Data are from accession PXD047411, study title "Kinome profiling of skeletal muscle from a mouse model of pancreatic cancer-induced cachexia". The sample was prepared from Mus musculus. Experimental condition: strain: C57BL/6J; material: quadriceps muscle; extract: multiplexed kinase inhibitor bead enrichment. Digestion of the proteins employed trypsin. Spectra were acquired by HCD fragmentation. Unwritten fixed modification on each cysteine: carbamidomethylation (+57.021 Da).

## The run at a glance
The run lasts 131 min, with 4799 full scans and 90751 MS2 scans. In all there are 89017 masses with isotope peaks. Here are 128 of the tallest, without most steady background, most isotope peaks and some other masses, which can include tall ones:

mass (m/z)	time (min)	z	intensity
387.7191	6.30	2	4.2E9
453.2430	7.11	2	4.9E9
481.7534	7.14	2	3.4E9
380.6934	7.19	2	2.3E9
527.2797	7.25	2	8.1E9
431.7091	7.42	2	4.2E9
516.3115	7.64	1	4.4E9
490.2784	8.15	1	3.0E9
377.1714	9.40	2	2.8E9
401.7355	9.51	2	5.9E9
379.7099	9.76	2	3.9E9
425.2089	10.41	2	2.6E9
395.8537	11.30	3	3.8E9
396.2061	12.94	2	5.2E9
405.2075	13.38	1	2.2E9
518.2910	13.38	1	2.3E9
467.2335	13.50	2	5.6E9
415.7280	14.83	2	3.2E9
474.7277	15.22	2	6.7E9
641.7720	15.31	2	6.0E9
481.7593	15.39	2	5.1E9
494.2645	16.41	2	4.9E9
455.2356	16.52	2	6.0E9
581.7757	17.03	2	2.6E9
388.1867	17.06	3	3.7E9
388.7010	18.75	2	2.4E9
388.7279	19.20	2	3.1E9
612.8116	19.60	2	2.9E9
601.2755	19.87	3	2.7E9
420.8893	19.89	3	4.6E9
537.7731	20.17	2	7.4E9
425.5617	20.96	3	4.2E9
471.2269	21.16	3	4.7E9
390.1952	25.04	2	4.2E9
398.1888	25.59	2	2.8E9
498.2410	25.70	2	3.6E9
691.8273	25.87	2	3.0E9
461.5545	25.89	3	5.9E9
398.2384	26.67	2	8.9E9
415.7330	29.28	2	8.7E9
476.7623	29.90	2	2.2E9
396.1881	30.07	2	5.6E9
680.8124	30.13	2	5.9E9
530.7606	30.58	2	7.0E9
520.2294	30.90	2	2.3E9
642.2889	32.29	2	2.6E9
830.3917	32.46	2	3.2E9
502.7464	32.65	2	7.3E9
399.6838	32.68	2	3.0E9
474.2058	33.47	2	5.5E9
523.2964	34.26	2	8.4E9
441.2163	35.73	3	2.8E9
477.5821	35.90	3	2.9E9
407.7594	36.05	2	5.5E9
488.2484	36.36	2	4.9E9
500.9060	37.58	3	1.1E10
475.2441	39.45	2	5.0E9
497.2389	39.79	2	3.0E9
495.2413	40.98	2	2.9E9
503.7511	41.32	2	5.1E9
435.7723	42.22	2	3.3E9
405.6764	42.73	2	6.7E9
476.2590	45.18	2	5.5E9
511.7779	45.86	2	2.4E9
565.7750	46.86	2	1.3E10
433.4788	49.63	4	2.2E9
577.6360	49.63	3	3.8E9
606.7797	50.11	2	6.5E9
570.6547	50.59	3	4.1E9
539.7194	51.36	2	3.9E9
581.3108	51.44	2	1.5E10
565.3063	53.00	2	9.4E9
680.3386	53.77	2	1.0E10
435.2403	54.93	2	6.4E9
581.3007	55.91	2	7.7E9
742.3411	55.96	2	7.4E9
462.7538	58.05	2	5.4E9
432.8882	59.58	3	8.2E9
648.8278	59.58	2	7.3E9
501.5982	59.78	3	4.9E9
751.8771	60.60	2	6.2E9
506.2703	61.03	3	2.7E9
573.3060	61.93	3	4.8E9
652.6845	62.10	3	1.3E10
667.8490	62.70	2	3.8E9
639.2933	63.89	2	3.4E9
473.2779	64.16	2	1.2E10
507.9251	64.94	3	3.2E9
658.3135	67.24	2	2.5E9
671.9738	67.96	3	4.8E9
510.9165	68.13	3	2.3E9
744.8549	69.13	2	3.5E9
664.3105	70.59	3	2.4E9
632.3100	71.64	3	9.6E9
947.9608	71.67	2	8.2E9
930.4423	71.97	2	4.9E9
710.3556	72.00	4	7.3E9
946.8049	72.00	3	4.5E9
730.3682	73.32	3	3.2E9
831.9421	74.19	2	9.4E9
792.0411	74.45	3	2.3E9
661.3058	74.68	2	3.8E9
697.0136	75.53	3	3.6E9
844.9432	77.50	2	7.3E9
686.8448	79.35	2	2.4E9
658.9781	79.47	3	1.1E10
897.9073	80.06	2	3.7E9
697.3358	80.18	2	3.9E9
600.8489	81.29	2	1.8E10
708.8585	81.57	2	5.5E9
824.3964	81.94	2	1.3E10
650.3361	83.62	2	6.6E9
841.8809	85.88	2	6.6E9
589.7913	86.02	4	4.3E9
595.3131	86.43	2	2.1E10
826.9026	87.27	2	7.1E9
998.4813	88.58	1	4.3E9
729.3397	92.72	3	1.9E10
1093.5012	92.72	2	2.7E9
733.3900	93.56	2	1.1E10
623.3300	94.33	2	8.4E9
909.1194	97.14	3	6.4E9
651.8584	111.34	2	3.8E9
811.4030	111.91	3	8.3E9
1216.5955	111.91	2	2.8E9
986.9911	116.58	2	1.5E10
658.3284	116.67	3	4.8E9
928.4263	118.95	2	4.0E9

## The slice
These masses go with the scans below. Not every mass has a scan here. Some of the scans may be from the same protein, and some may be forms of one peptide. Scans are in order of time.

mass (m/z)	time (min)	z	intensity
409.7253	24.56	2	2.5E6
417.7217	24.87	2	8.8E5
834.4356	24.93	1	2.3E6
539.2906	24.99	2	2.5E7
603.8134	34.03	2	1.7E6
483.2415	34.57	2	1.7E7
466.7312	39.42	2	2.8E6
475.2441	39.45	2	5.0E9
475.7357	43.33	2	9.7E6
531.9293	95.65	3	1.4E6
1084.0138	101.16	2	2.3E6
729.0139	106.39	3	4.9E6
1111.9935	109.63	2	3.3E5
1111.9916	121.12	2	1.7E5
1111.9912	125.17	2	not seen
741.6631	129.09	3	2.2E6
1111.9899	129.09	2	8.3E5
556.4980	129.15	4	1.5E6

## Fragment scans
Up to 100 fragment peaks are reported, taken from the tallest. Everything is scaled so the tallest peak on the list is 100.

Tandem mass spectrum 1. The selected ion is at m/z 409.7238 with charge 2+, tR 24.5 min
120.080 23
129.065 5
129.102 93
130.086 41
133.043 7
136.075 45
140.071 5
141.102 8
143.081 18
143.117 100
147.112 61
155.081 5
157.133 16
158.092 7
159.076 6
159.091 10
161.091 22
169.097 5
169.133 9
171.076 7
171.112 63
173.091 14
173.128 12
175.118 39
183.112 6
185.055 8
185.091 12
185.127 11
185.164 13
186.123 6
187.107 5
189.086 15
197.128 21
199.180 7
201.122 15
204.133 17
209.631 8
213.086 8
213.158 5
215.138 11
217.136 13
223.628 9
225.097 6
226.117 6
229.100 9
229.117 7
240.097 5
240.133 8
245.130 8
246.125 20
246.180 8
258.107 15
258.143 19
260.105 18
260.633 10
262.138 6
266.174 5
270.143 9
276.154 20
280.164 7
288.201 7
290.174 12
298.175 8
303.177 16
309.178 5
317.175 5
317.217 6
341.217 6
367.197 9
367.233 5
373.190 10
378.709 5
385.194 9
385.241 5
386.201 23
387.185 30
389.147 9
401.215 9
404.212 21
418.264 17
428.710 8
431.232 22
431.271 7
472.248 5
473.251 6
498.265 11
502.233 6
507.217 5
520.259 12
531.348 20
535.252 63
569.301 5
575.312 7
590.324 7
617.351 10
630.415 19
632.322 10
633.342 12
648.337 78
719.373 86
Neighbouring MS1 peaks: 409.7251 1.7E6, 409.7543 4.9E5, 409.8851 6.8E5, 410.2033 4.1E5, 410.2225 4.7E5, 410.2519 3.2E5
Peak labels: 147.112 = y1 +K; 276.154 = y2 +E; 404.212 = y3 +Q; 535.252 = y4 +M; 648.337 = y5 +L; 719.373 = y6 +A; 171.112 = b2 +VA; 129.102 = y1-H2O; 130.086 = y1-NH3; 258.143 = y2-H2O; 386.201 = y3-H2O; 387.185 = y3-NH3; 143.117 = a2; 401.215 = prec-NH3^2; 373.190 = int. LMQ; 389.147 = int. MQE; 502.233 = int. LMQE
Best hit: VALMQEK, 0.99

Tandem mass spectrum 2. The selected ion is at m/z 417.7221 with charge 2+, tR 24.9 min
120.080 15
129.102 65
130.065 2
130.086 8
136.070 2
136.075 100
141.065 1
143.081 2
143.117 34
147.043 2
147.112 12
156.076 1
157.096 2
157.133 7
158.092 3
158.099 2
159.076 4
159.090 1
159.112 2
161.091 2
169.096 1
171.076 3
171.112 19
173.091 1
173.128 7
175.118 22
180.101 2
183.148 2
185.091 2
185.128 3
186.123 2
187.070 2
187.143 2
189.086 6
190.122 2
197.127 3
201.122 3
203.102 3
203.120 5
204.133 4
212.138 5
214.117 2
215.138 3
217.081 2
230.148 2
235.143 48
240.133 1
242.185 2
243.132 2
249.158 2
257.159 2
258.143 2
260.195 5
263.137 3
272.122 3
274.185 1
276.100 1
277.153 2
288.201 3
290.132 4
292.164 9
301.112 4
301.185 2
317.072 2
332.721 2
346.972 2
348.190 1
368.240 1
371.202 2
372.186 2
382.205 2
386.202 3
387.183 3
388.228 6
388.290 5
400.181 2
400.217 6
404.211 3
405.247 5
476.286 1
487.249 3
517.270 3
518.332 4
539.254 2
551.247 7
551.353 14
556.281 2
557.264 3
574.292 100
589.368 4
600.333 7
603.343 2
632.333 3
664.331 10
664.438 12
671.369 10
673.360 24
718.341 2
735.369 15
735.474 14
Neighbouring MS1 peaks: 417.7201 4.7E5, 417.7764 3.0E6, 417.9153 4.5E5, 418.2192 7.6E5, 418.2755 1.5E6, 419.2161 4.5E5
Relative to scan 1, the neutral mass is about 16.00 Da heavier. The peaks in common include scan 1's b2, y1 and y3. Shifted by that mass: scan 1's y4 to 551.247, y5 to 664.331, y6 to 735.369.
Peak labels: 147.112 = y1 +K; 404.211 = y3 +QE; 551.247 = y4 +M[Oxidation]; 664.331 = y5 +L; 735.369 = y6 +A; 171.112 = b2 +VA; 129.102 = y1-H2O; 130.086 = y1-NH3; 258.143 = y2-H2O; 386.202 = y3-H2O; 387.183 = y3-NH3; 487.249 = y4-CH4SO; 600.333 = y5-CH4SO; 671.369 = y6-CH4SO; 718.341 = y6-NH3; 143.117 = a2
Best hit: VALM[Oxidation]QEK, 0.90

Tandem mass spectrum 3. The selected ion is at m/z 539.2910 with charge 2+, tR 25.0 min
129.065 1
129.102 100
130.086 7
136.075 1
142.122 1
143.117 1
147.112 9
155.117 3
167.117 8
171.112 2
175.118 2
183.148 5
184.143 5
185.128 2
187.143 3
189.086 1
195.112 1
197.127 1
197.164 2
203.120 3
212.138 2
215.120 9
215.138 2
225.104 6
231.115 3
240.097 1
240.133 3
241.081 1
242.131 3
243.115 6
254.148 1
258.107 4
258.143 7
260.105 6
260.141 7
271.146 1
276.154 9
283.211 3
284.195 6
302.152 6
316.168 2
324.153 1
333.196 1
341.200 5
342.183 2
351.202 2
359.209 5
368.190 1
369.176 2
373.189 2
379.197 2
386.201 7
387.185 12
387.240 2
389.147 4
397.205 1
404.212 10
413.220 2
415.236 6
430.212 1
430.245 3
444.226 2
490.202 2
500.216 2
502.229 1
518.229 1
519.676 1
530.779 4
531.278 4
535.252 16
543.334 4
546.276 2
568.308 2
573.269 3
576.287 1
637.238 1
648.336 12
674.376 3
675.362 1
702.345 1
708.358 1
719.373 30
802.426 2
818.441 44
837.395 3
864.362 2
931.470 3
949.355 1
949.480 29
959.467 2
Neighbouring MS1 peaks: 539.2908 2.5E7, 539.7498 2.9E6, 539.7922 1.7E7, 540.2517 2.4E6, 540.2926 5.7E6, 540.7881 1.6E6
Against scan 1, this peptide measures about 259.13 Da heavier. The peaks in common include that scan's y1, y2, y3, y4, y5 and y6. Moved by the same mass: scan 1's b2 to 430.245 (b4 here).
Peak labels: 147.112 = y1 +K; 276.154 = y2 +E; 404.212 = y3 +Q; 535.252 = y4 +M; 648.336 = y5 +L; 719.373 = y6 +A; 818.441 = y7 +V; 949.480 = y8 +M; 260.141 = b2 +KM; 359.209 = b3 +V; 430.245 = b4 +A; 543.334 = b5 +L; 674.376 = b6 +M; 802.426 = b7 +Q; 931.470 = b8 +E; 129.102 = y1-H2O; 130.086 = y1-NH3; 258.143 = y2-H2O; 386.201 = y3-H2O; 387.185 = y3-NH3; 518.229 = y4-NH3; 702.345 = y6-NH3; 242.131 = b2-H2O; 243.115 = b2-NH3; 341.200 = b3-H2O; 342.183 = b3-NH3; 413.220 = b4-NH3; 530.779 = prec-NH3^2; 143.117 = int. VA-CO; 171.112 = int. VA; 185.128 = int. AL; 203.120 = int. MV-CO; 231.115 = int. MV; 240.097 = int. QE-H2O; 258.107 = int. QE; 260.105 = int. MQ; 284.195 = int. VAL; 302.152 = int. MVA; 316.168 = int. ALM; 373.189 = int. LMQ; 389.147 = int. MQE; 415.236 = int. MVAL; 444.226 = int. ALMQ; 502.229 = int. LMQE; 531.278 = prec-NH3^2+i
Best hit: KMVALMQEK, 0.99

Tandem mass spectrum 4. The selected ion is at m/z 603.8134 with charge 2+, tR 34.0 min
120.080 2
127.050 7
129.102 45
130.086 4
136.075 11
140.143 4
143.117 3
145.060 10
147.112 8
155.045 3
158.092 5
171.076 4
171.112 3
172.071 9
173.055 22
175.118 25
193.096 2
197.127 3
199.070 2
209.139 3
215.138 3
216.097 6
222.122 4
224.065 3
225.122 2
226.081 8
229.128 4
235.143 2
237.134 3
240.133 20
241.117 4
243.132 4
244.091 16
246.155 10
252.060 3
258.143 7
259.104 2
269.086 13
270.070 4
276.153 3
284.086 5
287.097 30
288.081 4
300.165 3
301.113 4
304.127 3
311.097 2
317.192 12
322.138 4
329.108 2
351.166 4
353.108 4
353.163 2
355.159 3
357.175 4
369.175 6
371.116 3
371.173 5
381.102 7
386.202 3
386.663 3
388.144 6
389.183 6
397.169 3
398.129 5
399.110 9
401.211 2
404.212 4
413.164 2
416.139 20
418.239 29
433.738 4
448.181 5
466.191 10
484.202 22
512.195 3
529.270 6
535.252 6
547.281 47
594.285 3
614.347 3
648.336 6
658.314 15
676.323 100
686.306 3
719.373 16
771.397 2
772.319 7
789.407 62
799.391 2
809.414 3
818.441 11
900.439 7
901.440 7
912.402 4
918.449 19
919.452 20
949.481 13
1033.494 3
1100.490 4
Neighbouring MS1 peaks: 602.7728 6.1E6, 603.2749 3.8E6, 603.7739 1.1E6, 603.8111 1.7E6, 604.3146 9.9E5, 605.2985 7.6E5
Relative to scan 3, the neutral mass is about 129.04 Da heavier. The peaks in common include that scan's y1, y2, y3, y4, y5, y6, y7 and y8. Moved by the same mass: that scan's b2 to 389.183 (b3 here).
Peak labels: 147.112 = y1 +K; 276.153 = y2 +E; 404.212 = y3 +Q; 535.252 = y4 +M; 648.336 = y5 +L; 719.373 = y6 +A; 818.441 = y7 +V; 949.481 = y8 +M; 258.143 = b2 +EK; 389.183 = b3 +M; 129.102 = y1-H2O; 130.086 = y1-NH3; 386.202 = y3-H2O; 401.211 = y7-NH3^2; 240.133 = b2-H2O; 241.117 = b2-NH3; 371.173 = b3-H2O
Best hit: EKMVALMQEK, 0.90

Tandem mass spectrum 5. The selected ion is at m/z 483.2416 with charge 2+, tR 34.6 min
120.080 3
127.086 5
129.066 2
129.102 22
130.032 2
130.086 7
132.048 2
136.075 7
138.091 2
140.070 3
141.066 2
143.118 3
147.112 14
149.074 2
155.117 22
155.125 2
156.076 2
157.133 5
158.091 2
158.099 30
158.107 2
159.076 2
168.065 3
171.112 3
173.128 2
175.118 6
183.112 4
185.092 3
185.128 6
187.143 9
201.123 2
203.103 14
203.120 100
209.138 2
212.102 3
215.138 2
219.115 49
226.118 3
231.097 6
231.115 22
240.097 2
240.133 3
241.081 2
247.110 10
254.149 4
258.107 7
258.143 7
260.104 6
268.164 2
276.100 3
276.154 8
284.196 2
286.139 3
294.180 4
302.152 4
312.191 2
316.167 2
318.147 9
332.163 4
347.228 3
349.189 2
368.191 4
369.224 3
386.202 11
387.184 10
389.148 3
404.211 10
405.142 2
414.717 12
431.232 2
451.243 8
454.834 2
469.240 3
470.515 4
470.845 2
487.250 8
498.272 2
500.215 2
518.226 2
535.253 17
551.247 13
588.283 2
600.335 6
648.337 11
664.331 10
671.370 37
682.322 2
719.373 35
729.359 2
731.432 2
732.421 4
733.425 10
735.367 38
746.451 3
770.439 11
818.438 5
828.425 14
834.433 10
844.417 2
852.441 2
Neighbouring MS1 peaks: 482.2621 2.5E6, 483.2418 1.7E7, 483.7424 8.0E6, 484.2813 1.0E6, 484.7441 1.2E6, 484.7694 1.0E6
Relative to scan 3, the neutral mass is about 112.10 Da lighter. Recurring here: that scan's y1, y2, y3, y4, y5, y6 and y7. Shifted by that mass: that scan's b3 to 247.110 (b2 here), b4 to 318.147 (b3 here), b5 to 431.232 (b4 here).
Peak labels: 147.112 = y1 +K; 276.154 = y2 +E; 404.211 = y3 +Q; 535.253 = y4 +M; 648.337 = y5 +L; 719.373 = y6 +A; 818.438 = y7 +V; 247.110 = b2 +M[Oxidation]V; 318.147 = b3 +A; 431.232 = b4 +L; 129.102 = y1-H2O; 130.086 = y1-NH3; 258.143 = y2-H2O; 386.202 = y3-H2O; 387.184 = y3-NH3; 518.226 = y4-NH3; 183.112 = b2-CH4SO; 254.149 = b3-CH4SO; 498.272 = b5-CH4SO; 219.115 = a2; 451.243 = prec-CH4SO^2; 284.196 = int. VAL; 316.167 = int. ALM; 389.148 = int. MQE
Best hit: M[Oxidation]VALMQEK, 0.90; alternatively MVALM[Oxidation]QEK, 0.10
These differ only in where the modification sits.

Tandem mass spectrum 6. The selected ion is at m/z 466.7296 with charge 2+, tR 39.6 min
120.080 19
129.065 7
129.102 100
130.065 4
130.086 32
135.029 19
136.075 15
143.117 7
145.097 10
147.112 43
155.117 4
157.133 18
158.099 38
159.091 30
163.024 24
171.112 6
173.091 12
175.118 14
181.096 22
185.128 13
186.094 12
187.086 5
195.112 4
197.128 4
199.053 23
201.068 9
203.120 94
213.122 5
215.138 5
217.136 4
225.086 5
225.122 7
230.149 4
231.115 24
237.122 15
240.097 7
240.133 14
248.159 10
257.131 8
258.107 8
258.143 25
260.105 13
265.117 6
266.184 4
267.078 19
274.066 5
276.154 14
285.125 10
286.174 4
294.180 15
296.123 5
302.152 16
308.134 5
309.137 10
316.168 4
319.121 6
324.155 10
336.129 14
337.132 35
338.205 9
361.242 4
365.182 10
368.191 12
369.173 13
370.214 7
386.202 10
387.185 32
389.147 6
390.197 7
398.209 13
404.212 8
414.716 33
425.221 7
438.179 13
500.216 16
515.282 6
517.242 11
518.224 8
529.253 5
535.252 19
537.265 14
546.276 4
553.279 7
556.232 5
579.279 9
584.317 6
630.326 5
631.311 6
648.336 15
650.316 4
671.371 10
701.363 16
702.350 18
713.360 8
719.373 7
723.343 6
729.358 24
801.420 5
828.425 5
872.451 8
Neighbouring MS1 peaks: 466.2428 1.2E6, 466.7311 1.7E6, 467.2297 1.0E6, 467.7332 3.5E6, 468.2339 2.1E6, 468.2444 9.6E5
Peak labels: nothing assigned
Best hit: unidentified

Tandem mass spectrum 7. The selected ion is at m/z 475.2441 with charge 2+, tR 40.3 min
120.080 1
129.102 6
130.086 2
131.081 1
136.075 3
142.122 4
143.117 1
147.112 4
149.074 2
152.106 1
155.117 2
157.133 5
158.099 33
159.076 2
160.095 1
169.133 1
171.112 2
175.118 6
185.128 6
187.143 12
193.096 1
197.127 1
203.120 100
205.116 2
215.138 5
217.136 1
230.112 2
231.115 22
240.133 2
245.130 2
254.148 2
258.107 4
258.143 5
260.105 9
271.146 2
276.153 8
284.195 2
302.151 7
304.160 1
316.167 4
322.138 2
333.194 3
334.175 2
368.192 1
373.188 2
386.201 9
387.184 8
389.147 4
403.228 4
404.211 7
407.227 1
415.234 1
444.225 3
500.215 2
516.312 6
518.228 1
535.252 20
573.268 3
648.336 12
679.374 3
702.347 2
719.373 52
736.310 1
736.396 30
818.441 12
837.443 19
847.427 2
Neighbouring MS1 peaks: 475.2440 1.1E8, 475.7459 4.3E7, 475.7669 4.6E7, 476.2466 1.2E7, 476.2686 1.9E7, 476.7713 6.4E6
Compared with scan 5, the neutral mass is about 16.00 Da lighter. Recurring here: scan 5's y1, y2, y3, y4, y5, y6 and y7. Moved by the same mass: scan 5's b2 to 231.115, b3 to 302.151, b4 to 415.234.
Peak labels: 147.112 = y1 +K; 276.153 = y2 +E; 404.211 = y3 +Q; 535.252 = y4 +M; 648.336 = y5 +L; 719.373 = y6 +A; 818.441 = y7 +V; 231.115 = b2 +MV; 302.151 = b3 +A; 415.234 = b4 +L; 129.102 = y1-H2O; 130.086 = y1-NH3; 258.143 = y2-H2O; 386.201 = y3-H2O; 387.184 = y3-NH3; 518.228 = y4-NH3; 702.347 = y6-NH3; 203.120 = a2; 143.117 = int. VA-CO; 157.133 = int. AL-CO; 171.112 = int. VA; 185.128 = int. AL; 217.136 = int. LM-CO; 230.112 = int. QE-CO; 245.130 = int. LM; 258.107 = int. QE; 260.105 = int. MQ; 284.195 = int. VAL; 316.167 = int. ALM; 373.188 = int. LMQ; 389.147 = int. MQE; 444.225 = int. ALMQ
Best hit: MVALMQEK, 0.99
Apparently also in the isolation window: ITGYIVER, 2+, precursor 475.77. Ions: 175.118 = y1; 215.138 = b2; 304.160 = y2; 403.228 = y3; 516.312 = y4; 679.374 = y5; 736.396 = y6; 837.443 = y7

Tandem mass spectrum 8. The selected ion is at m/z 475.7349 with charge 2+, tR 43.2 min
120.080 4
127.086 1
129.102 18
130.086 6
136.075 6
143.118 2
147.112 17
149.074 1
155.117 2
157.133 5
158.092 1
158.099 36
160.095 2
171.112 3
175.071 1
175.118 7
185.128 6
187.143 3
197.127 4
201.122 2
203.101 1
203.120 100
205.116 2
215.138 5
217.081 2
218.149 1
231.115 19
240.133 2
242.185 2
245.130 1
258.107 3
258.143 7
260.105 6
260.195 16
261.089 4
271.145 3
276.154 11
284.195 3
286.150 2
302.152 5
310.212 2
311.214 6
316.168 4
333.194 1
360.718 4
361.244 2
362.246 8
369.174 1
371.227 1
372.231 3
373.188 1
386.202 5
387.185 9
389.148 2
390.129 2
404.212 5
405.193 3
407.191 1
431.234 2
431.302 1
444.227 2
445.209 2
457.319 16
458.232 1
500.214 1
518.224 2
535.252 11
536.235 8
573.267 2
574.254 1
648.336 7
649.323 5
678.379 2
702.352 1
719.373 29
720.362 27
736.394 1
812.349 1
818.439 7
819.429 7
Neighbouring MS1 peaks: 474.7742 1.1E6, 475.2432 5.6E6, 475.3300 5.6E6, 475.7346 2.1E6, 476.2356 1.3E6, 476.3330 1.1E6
Peak labels: 147.112 = y1 +K; 276.154 = y2 +E; 404.212 = y3 +Q; 535.252 = y4 +M; 648.336 = y5 +L; 719.373 = y6 +A; 818.439 = y7 +V; 231.115 = b2 +MV; 302.152 = b3 +A; 129.102 = y1-H2O; 130.086 = y1-NH3; 258.143 = y2-H2O; 386.202 = y3-H2O; 387.185 = y3-NH3; 518.224 = y4-NH3; 702.352 = y6-NH3; 203.120 = a2; 143.118 = int. VA-CO; 157.133 = int. AL-CO; 171.112 = int. VA; 185.128 = int. AL; 245.130 = int. LM; 258.107 = int. QE; 260.105 = int. MQ; 284.195 = int. VAL; 316.168 = int. ALM; 373.188 = int. LMQ; 389.148 = int. MQE; 444.227 = int. ALMQ
Best hit: MVALMQEK via the M+1 peak, 0.60; alternatively MVALMQ[Deamidated]EK, 0.10
Either deamidation, or the instrument picked a heavier isotope.

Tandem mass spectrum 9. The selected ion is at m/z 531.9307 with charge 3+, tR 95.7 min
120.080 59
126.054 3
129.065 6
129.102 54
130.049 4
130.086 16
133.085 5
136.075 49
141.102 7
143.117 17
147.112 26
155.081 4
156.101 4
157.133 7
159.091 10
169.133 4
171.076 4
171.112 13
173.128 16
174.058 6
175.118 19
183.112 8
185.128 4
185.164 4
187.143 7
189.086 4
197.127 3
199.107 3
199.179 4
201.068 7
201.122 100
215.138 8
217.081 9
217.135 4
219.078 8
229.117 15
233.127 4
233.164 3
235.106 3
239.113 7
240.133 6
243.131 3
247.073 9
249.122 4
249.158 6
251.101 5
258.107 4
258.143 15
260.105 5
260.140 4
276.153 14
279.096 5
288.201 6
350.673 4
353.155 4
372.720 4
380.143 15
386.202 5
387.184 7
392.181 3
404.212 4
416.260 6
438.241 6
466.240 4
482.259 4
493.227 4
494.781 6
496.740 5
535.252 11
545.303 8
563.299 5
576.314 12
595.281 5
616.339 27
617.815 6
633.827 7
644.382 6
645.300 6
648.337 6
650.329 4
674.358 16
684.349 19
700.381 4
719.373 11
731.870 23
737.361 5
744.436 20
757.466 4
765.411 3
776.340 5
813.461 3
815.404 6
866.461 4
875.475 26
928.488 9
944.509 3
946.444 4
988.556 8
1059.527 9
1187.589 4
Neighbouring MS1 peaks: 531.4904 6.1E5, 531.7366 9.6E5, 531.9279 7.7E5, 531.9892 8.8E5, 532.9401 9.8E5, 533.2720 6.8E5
Compared with scan 5, this peptide measures about 628.30 Da heavier. Shared peaks include that scan's y1, y2, y3, y4, y5 and y6. Shifted by that mass: that scan's b3 to 946.444 (b8 here), b4 to 1059.527 (b9 here).
Peak labels: 147.112 = y1 +K; 276.153 = y2 +E; 404.212 = y3 +Q; 535.252 = y4 +M; 648.337 = y5 +L; 719.373 = y6 +A; 243.131 = b2 +EL; 776.340 = b6; 946.444 = b8 +VA; 1059.527 = b9 +L; 129.102 = y1-H2O; 130.086 = y1-NH3; 258.143 = y2-H2O; 386.202 = y3-H2O; 387.184 = y3-NH3; 215.138 = a2
Best hit: ELEEKM[Oxidation]VALMQEK, 0.90

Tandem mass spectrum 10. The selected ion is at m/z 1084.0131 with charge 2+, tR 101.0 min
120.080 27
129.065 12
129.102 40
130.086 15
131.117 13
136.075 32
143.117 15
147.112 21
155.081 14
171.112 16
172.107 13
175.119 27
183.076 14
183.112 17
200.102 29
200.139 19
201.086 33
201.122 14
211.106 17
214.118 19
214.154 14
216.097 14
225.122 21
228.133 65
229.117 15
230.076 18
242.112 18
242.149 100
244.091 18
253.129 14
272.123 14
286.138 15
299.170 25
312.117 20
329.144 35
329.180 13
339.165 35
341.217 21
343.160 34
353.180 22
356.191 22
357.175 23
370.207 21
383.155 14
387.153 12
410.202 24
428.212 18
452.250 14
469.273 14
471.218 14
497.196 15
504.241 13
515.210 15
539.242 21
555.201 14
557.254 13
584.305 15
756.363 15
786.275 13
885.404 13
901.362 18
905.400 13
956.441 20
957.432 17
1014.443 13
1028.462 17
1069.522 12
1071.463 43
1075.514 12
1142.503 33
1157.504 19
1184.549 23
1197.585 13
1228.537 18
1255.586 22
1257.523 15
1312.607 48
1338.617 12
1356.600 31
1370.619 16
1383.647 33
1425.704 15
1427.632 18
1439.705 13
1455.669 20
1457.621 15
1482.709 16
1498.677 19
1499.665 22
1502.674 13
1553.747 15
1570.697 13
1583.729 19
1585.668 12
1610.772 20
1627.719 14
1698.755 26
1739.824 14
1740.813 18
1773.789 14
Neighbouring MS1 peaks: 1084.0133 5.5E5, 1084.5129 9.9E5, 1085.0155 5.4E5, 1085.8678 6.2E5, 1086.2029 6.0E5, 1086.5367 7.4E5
Peak labels: 175.119 = y1 +R; 504.241 = y4 +AEE; 957.432 = y9; 1028.462 = y10 +A; 1157.504 = y11 +E; 1228.537 = y12 +A; 1356.600 = y13 +Q; 1455.669 = y14 +V; 1583.729 = y15 +Q; 230.076 = b2 +ND; 343.160 = b3 +L; 471.218 = b4 +Q; 584.305 = b5 +L
Best hit: NDLQLQVQAEAD[Dehydrated]GLADAEER, 0.20; alternatively NDLQLQVQAEADGLAD[Dehydrated]AEER, 0.20
These differ only in where the modification sits.

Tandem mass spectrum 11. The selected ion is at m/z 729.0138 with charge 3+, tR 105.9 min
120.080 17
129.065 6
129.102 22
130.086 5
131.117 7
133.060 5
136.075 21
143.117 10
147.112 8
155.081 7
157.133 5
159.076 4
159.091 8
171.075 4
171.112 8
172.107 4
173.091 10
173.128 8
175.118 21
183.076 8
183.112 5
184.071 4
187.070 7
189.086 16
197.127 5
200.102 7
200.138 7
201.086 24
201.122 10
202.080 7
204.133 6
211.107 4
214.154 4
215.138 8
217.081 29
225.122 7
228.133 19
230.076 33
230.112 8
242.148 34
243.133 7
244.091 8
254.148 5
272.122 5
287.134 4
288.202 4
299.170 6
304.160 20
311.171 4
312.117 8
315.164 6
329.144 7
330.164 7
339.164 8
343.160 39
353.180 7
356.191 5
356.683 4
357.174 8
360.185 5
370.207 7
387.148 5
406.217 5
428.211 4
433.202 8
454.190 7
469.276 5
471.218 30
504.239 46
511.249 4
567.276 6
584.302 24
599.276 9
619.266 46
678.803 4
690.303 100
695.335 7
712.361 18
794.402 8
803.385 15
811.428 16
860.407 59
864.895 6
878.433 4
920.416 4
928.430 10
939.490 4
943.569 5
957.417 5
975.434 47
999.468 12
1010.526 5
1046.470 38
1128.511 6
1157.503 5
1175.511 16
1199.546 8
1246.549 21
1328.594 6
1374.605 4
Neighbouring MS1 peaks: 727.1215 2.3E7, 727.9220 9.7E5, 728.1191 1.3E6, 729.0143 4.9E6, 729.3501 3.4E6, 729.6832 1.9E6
Peak labels: 175.118 = y1 +R; 304.160 = y2 +E; 433.202 = y3 +E; 504.239 = y4 +A; 619.266 = y5 +D; 690.303 = y6 +A; 803.385 = y7 +L; 860.407 = y8 +G; 975.434 = y9 +D; 1046.470 = y10 +A; 1175.511 = y11 +E; 1246.549 = y12 +A; 1374.605 = y13 +Q; 230.076 = b2 +ND; 343.160 = b3 +L; 471.218 = b4 +Q; 584.302 = b5 +L; 712.361 = b6 +Q; 811.428 = b7 +V; 939.490 = b8 +Q; 1010.526 = b9 +A; 287.134 = y2-NH3; 957.417 = y9-H2O; 1157.503 = y11-H2O; 678.803 = y13-H2O^2; 454.190 = b4-NH3; 567.276 = b5-NH3; 695.335 = b6-NH3; 794.402 = b7-NH3; 202.080 = a2; 315.164 = a3; 143.117 = int. GL-CO; 159.076 = int. AD-CO; 171.112 = int. GL; 172.107 = int. QA-CO; 173.091 = int. AE-CO; 183.076 = int. AE-H2O; 187.070 = int. AD; 200.102 = int. QA; 200.138 = int. QV-CO; 201.086 = int. AE; 214.154 = int. LQ-CO; 228.133 = int. QV; 242.148 = int. LQ; 244.091 = int. ADG; 272.122 = int. AEA; 299.170 = int. VQA; 329.144 = int. QAE; 356.191 = int. QVQ; 357.174 = int. DLQ; 370.207 = int. QLQ; 387.148 = int. AEAD; 428.211 = int. VQAE; 469.276 = int. QLQV
Best hit: NDLQLQVQAEADGLADAEER, 0.99

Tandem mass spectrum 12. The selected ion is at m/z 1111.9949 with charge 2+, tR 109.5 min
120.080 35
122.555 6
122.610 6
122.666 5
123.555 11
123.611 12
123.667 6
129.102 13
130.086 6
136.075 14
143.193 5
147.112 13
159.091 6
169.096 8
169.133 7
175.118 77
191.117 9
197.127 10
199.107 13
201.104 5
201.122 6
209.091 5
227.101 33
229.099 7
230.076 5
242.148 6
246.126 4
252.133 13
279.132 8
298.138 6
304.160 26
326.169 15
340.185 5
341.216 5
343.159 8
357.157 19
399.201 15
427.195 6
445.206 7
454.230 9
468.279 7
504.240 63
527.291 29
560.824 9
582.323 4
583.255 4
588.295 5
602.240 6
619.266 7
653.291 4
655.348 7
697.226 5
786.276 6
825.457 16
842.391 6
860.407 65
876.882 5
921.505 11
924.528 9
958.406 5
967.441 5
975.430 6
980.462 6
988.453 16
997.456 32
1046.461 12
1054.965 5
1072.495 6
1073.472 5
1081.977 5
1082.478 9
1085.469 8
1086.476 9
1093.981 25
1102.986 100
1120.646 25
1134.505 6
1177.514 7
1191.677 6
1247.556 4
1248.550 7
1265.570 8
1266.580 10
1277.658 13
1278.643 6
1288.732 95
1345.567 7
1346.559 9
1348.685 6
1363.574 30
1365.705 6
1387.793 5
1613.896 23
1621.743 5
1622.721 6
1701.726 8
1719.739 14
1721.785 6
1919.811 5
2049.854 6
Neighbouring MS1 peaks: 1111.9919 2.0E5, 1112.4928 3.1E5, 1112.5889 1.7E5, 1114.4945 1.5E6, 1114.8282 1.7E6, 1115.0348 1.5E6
Peak labels: nothing assigned
Best hit: no peptide assigned

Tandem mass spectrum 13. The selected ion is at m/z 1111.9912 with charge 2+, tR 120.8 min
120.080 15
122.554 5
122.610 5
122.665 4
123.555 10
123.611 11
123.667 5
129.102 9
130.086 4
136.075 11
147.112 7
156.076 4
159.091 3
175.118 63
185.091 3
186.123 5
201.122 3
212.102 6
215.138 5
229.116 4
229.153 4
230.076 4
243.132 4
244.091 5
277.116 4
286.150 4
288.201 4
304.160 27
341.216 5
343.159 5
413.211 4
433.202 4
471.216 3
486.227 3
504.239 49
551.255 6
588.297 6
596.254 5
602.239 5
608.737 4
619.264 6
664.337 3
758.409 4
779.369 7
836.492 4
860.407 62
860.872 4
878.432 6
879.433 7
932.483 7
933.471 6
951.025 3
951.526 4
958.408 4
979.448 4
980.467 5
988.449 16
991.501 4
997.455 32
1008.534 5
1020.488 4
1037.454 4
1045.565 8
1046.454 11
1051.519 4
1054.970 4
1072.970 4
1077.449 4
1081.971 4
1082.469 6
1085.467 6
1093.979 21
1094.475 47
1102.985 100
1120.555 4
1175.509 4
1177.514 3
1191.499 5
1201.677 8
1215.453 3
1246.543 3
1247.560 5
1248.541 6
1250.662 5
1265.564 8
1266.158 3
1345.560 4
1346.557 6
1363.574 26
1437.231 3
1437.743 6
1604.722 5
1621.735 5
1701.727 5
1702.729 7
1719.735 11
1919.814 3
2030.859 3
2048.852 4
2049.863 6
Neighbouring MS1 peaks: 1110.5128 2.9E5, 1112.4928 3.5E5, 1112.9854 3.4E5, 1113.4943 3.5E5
Peak labels: nothing assigned
Best hit: no confident match

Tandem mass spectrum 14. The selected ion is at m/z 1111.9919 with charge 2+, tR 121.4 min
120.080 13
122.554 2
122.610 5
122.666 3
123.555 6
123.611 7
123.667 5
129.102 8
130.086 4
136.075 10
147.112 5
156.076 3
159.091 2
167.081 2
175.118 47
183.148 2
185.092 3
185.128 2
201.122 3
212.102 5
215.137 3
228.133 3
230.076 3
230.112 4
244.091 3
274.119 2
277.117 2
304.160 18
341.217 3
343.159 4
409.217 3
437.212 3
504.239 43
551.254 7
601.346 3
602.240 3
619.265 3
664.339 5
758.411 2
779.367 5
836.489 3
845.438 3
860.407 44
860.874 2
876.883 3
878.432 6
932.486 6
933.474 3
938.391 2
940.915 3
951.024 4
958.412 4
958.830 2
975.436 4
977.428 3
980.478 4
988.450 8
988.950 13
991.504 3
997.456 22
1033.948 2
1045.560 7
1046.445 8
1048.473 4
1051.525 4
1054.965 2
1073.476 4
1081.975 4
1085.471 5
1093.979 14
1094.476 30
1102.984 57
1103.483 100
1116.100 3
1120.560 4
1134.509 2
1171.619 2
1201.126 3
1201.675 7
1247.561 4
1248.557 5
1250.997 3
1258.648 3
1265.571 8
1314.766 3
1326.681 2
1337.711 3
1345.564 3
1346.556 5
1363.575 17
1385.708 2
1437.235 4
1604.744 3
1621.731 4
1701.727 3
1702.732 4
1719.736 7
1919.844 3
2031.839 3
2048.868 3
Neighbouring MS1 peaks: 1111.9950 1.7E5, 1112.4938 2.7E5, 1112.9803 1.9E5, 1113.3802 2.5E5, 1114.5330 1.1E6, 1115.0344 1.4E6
Peak labels: nothing assigned
Best hit: no confident match

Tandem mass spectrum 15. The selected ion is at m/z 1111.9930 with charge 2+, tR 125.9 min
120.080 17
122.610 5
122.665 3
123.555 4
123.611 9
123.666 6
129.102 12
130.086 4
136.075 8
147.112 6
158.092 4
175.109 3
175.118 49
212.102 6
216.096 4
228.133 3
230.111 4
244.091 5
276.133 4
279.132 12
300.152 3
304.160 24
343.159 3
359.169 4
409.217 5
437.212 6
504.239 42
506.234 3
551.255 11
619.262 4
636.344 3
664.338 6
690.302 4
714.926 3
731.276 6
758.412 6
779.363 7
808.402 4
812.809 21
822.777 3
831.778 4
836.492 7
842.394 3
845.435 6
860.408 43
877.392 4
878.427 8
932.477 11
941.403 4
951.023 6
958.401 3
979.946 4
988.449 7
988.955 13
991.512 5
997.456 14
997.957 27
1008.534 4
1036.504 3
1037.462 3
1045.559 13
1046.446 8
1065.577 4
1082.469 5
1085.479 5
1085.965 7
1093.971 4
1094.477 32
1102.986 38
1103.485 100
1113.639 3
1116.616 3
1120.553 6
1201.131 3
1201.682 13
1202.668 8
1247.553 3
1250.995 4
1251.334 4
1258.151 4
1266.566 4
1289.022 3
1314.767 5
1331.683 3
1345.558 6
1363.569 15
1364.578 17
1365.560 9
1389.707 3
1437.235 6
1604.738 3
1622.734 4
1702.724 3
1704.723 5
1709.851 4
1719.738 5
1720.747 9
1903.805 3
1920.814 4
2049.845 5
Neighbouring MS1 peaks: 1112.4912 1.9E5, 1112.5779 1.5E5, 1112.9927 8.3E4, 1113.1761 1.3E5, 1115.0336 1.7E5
Peak labels: nothing assigned
Best hit: no reliable match

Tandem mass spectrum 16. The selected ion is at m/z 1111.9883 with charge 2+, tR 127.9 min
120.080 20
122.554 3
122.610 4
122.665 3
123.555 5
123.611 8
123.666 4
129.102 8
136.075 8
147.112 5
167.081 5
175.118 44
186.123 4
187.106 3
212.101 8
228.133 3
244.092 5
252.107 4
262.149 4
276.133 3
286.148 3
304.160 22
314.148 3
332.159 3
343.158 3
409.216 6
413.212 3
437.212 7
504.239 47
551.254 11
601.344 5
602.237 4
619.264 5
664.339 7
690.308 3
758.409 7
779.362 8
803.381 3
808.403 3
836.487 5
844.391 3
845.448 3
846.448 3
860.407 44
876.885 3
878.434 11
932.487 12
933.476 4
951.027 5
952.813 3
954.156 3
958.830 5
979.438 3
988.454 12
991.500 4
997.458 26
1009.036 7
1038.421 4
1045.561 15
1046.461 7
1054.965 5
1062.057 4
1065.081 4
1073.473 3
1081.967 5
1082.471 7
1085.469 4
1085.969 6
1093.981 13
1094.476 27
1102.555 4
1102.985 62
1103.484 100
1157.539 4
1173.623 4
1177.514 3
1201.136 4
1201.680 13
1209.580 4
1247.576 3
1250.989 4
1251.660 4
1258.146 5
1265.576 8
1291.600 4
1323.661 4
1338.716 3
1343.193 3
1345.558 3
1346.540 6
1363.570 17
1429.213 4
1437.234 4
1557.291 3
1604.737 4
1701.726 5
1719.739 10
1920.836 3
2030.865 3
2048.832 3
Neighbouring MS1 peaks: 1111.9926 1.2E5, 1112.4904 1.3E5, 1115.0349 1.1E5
Against scan 11, this peptide measures about 37.94 Da heavier. Recurring here: scan 11's y1, y2, y4, y5, y6, y7, y8 and y10.
Peak labels: 175.118 = y1 +R; 304.160 = y2 +E; 504.239 = y4 +AE; 619.264 = y5 +D; 690.308 = y6 +A; 803.381 = y7 +L; 860.407 = y8 +G; 1046.461 = y10 +AD; 876.885 = y16^2; 997.458 = y18^2 +LQ; 1054.965 = y19^2 +D; 343.158 = b3 +NDL; 1177.514 = b10; 1363.570 = b12 +AD; 1719.739 = b16; 286.148 = y2-H2O; 602.237 = y5-NH3; 988.454 = y18-H2O^2; 1345.558 = b12-H2O; 1346.540 = b12-NH3; 1701.726 = b16-H2O; 2030.865 = b19-H2O; 1102.985 = prec-H2O^2; 1103.484 = prec-NH3^2; 228.133 = int. QV; 244.092 = int. ADG
Best hit: NDLQLQVQAEADGLADAEER with a calcium ion in place of two protons (+37.947 Da); the site is not settled, 0.90

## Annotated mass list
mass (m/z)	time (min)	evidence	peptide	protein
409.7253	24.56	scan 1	VALMQEK	Myh4 (or a close relative)
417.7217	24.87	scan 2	VALM[Oxidation]QEK	Myh4 (or a close relative)
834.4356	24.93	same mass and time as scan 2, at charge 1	VALM[Oxidation]QEK	Myh4 (or a close relative)
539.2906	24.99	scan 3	KMVALMQEK	Myh4 (or a close relative)
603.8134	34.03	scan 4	EKMVALMQEK	Myh4 (or a close relative)
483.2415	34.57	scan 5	M[Oxidation]VALMQEK (site uncertain)	Myh4 (or a close relative)
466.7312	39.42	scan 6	unlabelled	-
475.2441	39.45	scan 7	MVALMQEK	Myh4 (or a close relative)
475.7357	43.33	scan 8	MVALMQEK via the M+1 peak (uncertain)	Myh4 (or a close relative), if the peptide is right
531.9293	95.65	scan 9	ELEEKM[Oxidation]VALMQEK	Myh4 (or a close relative)
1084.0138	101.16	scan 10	NDLQLQVQAEAD[Dehydrated]GLADAEER (only a guess)	Myh4, if the peptide is right
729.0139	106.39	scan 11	NDLQLQVQAEADGLADAEER	Myh4
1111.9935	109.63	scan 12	unlabelled	-
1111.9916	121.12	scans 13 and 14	unlabelled	-
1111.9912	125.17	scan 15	unlabelled	-
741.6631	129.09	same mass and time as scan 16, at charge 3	NDLQLQVQAEADGLADAEER with a calcium ion in place of two protons (+37.947 Da); the site is not settled	Myh4
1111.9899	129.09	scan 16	NDLQLQVQAEADGLADAEER with a calcium ion in place of two protons (+37.947 Da) (unlocalised)	Myh4
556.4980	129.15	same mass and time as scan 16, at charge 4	NDLQLQVQAEADGLADAEER with a calcium ion in place of two protons (+37.947 Da); the site is not settled	Myh4

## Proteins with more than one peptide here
- Scans 1, 2, 3, 4, 5, 7, 9, 11 and 16: 6 peptides of Myosin-4 (Myh4, Q5SX39). These scans cover residues 876-908 of its 1939 residues. 5 of the peptides could also come from a close relative. Scans 8 and 10 may belong here too.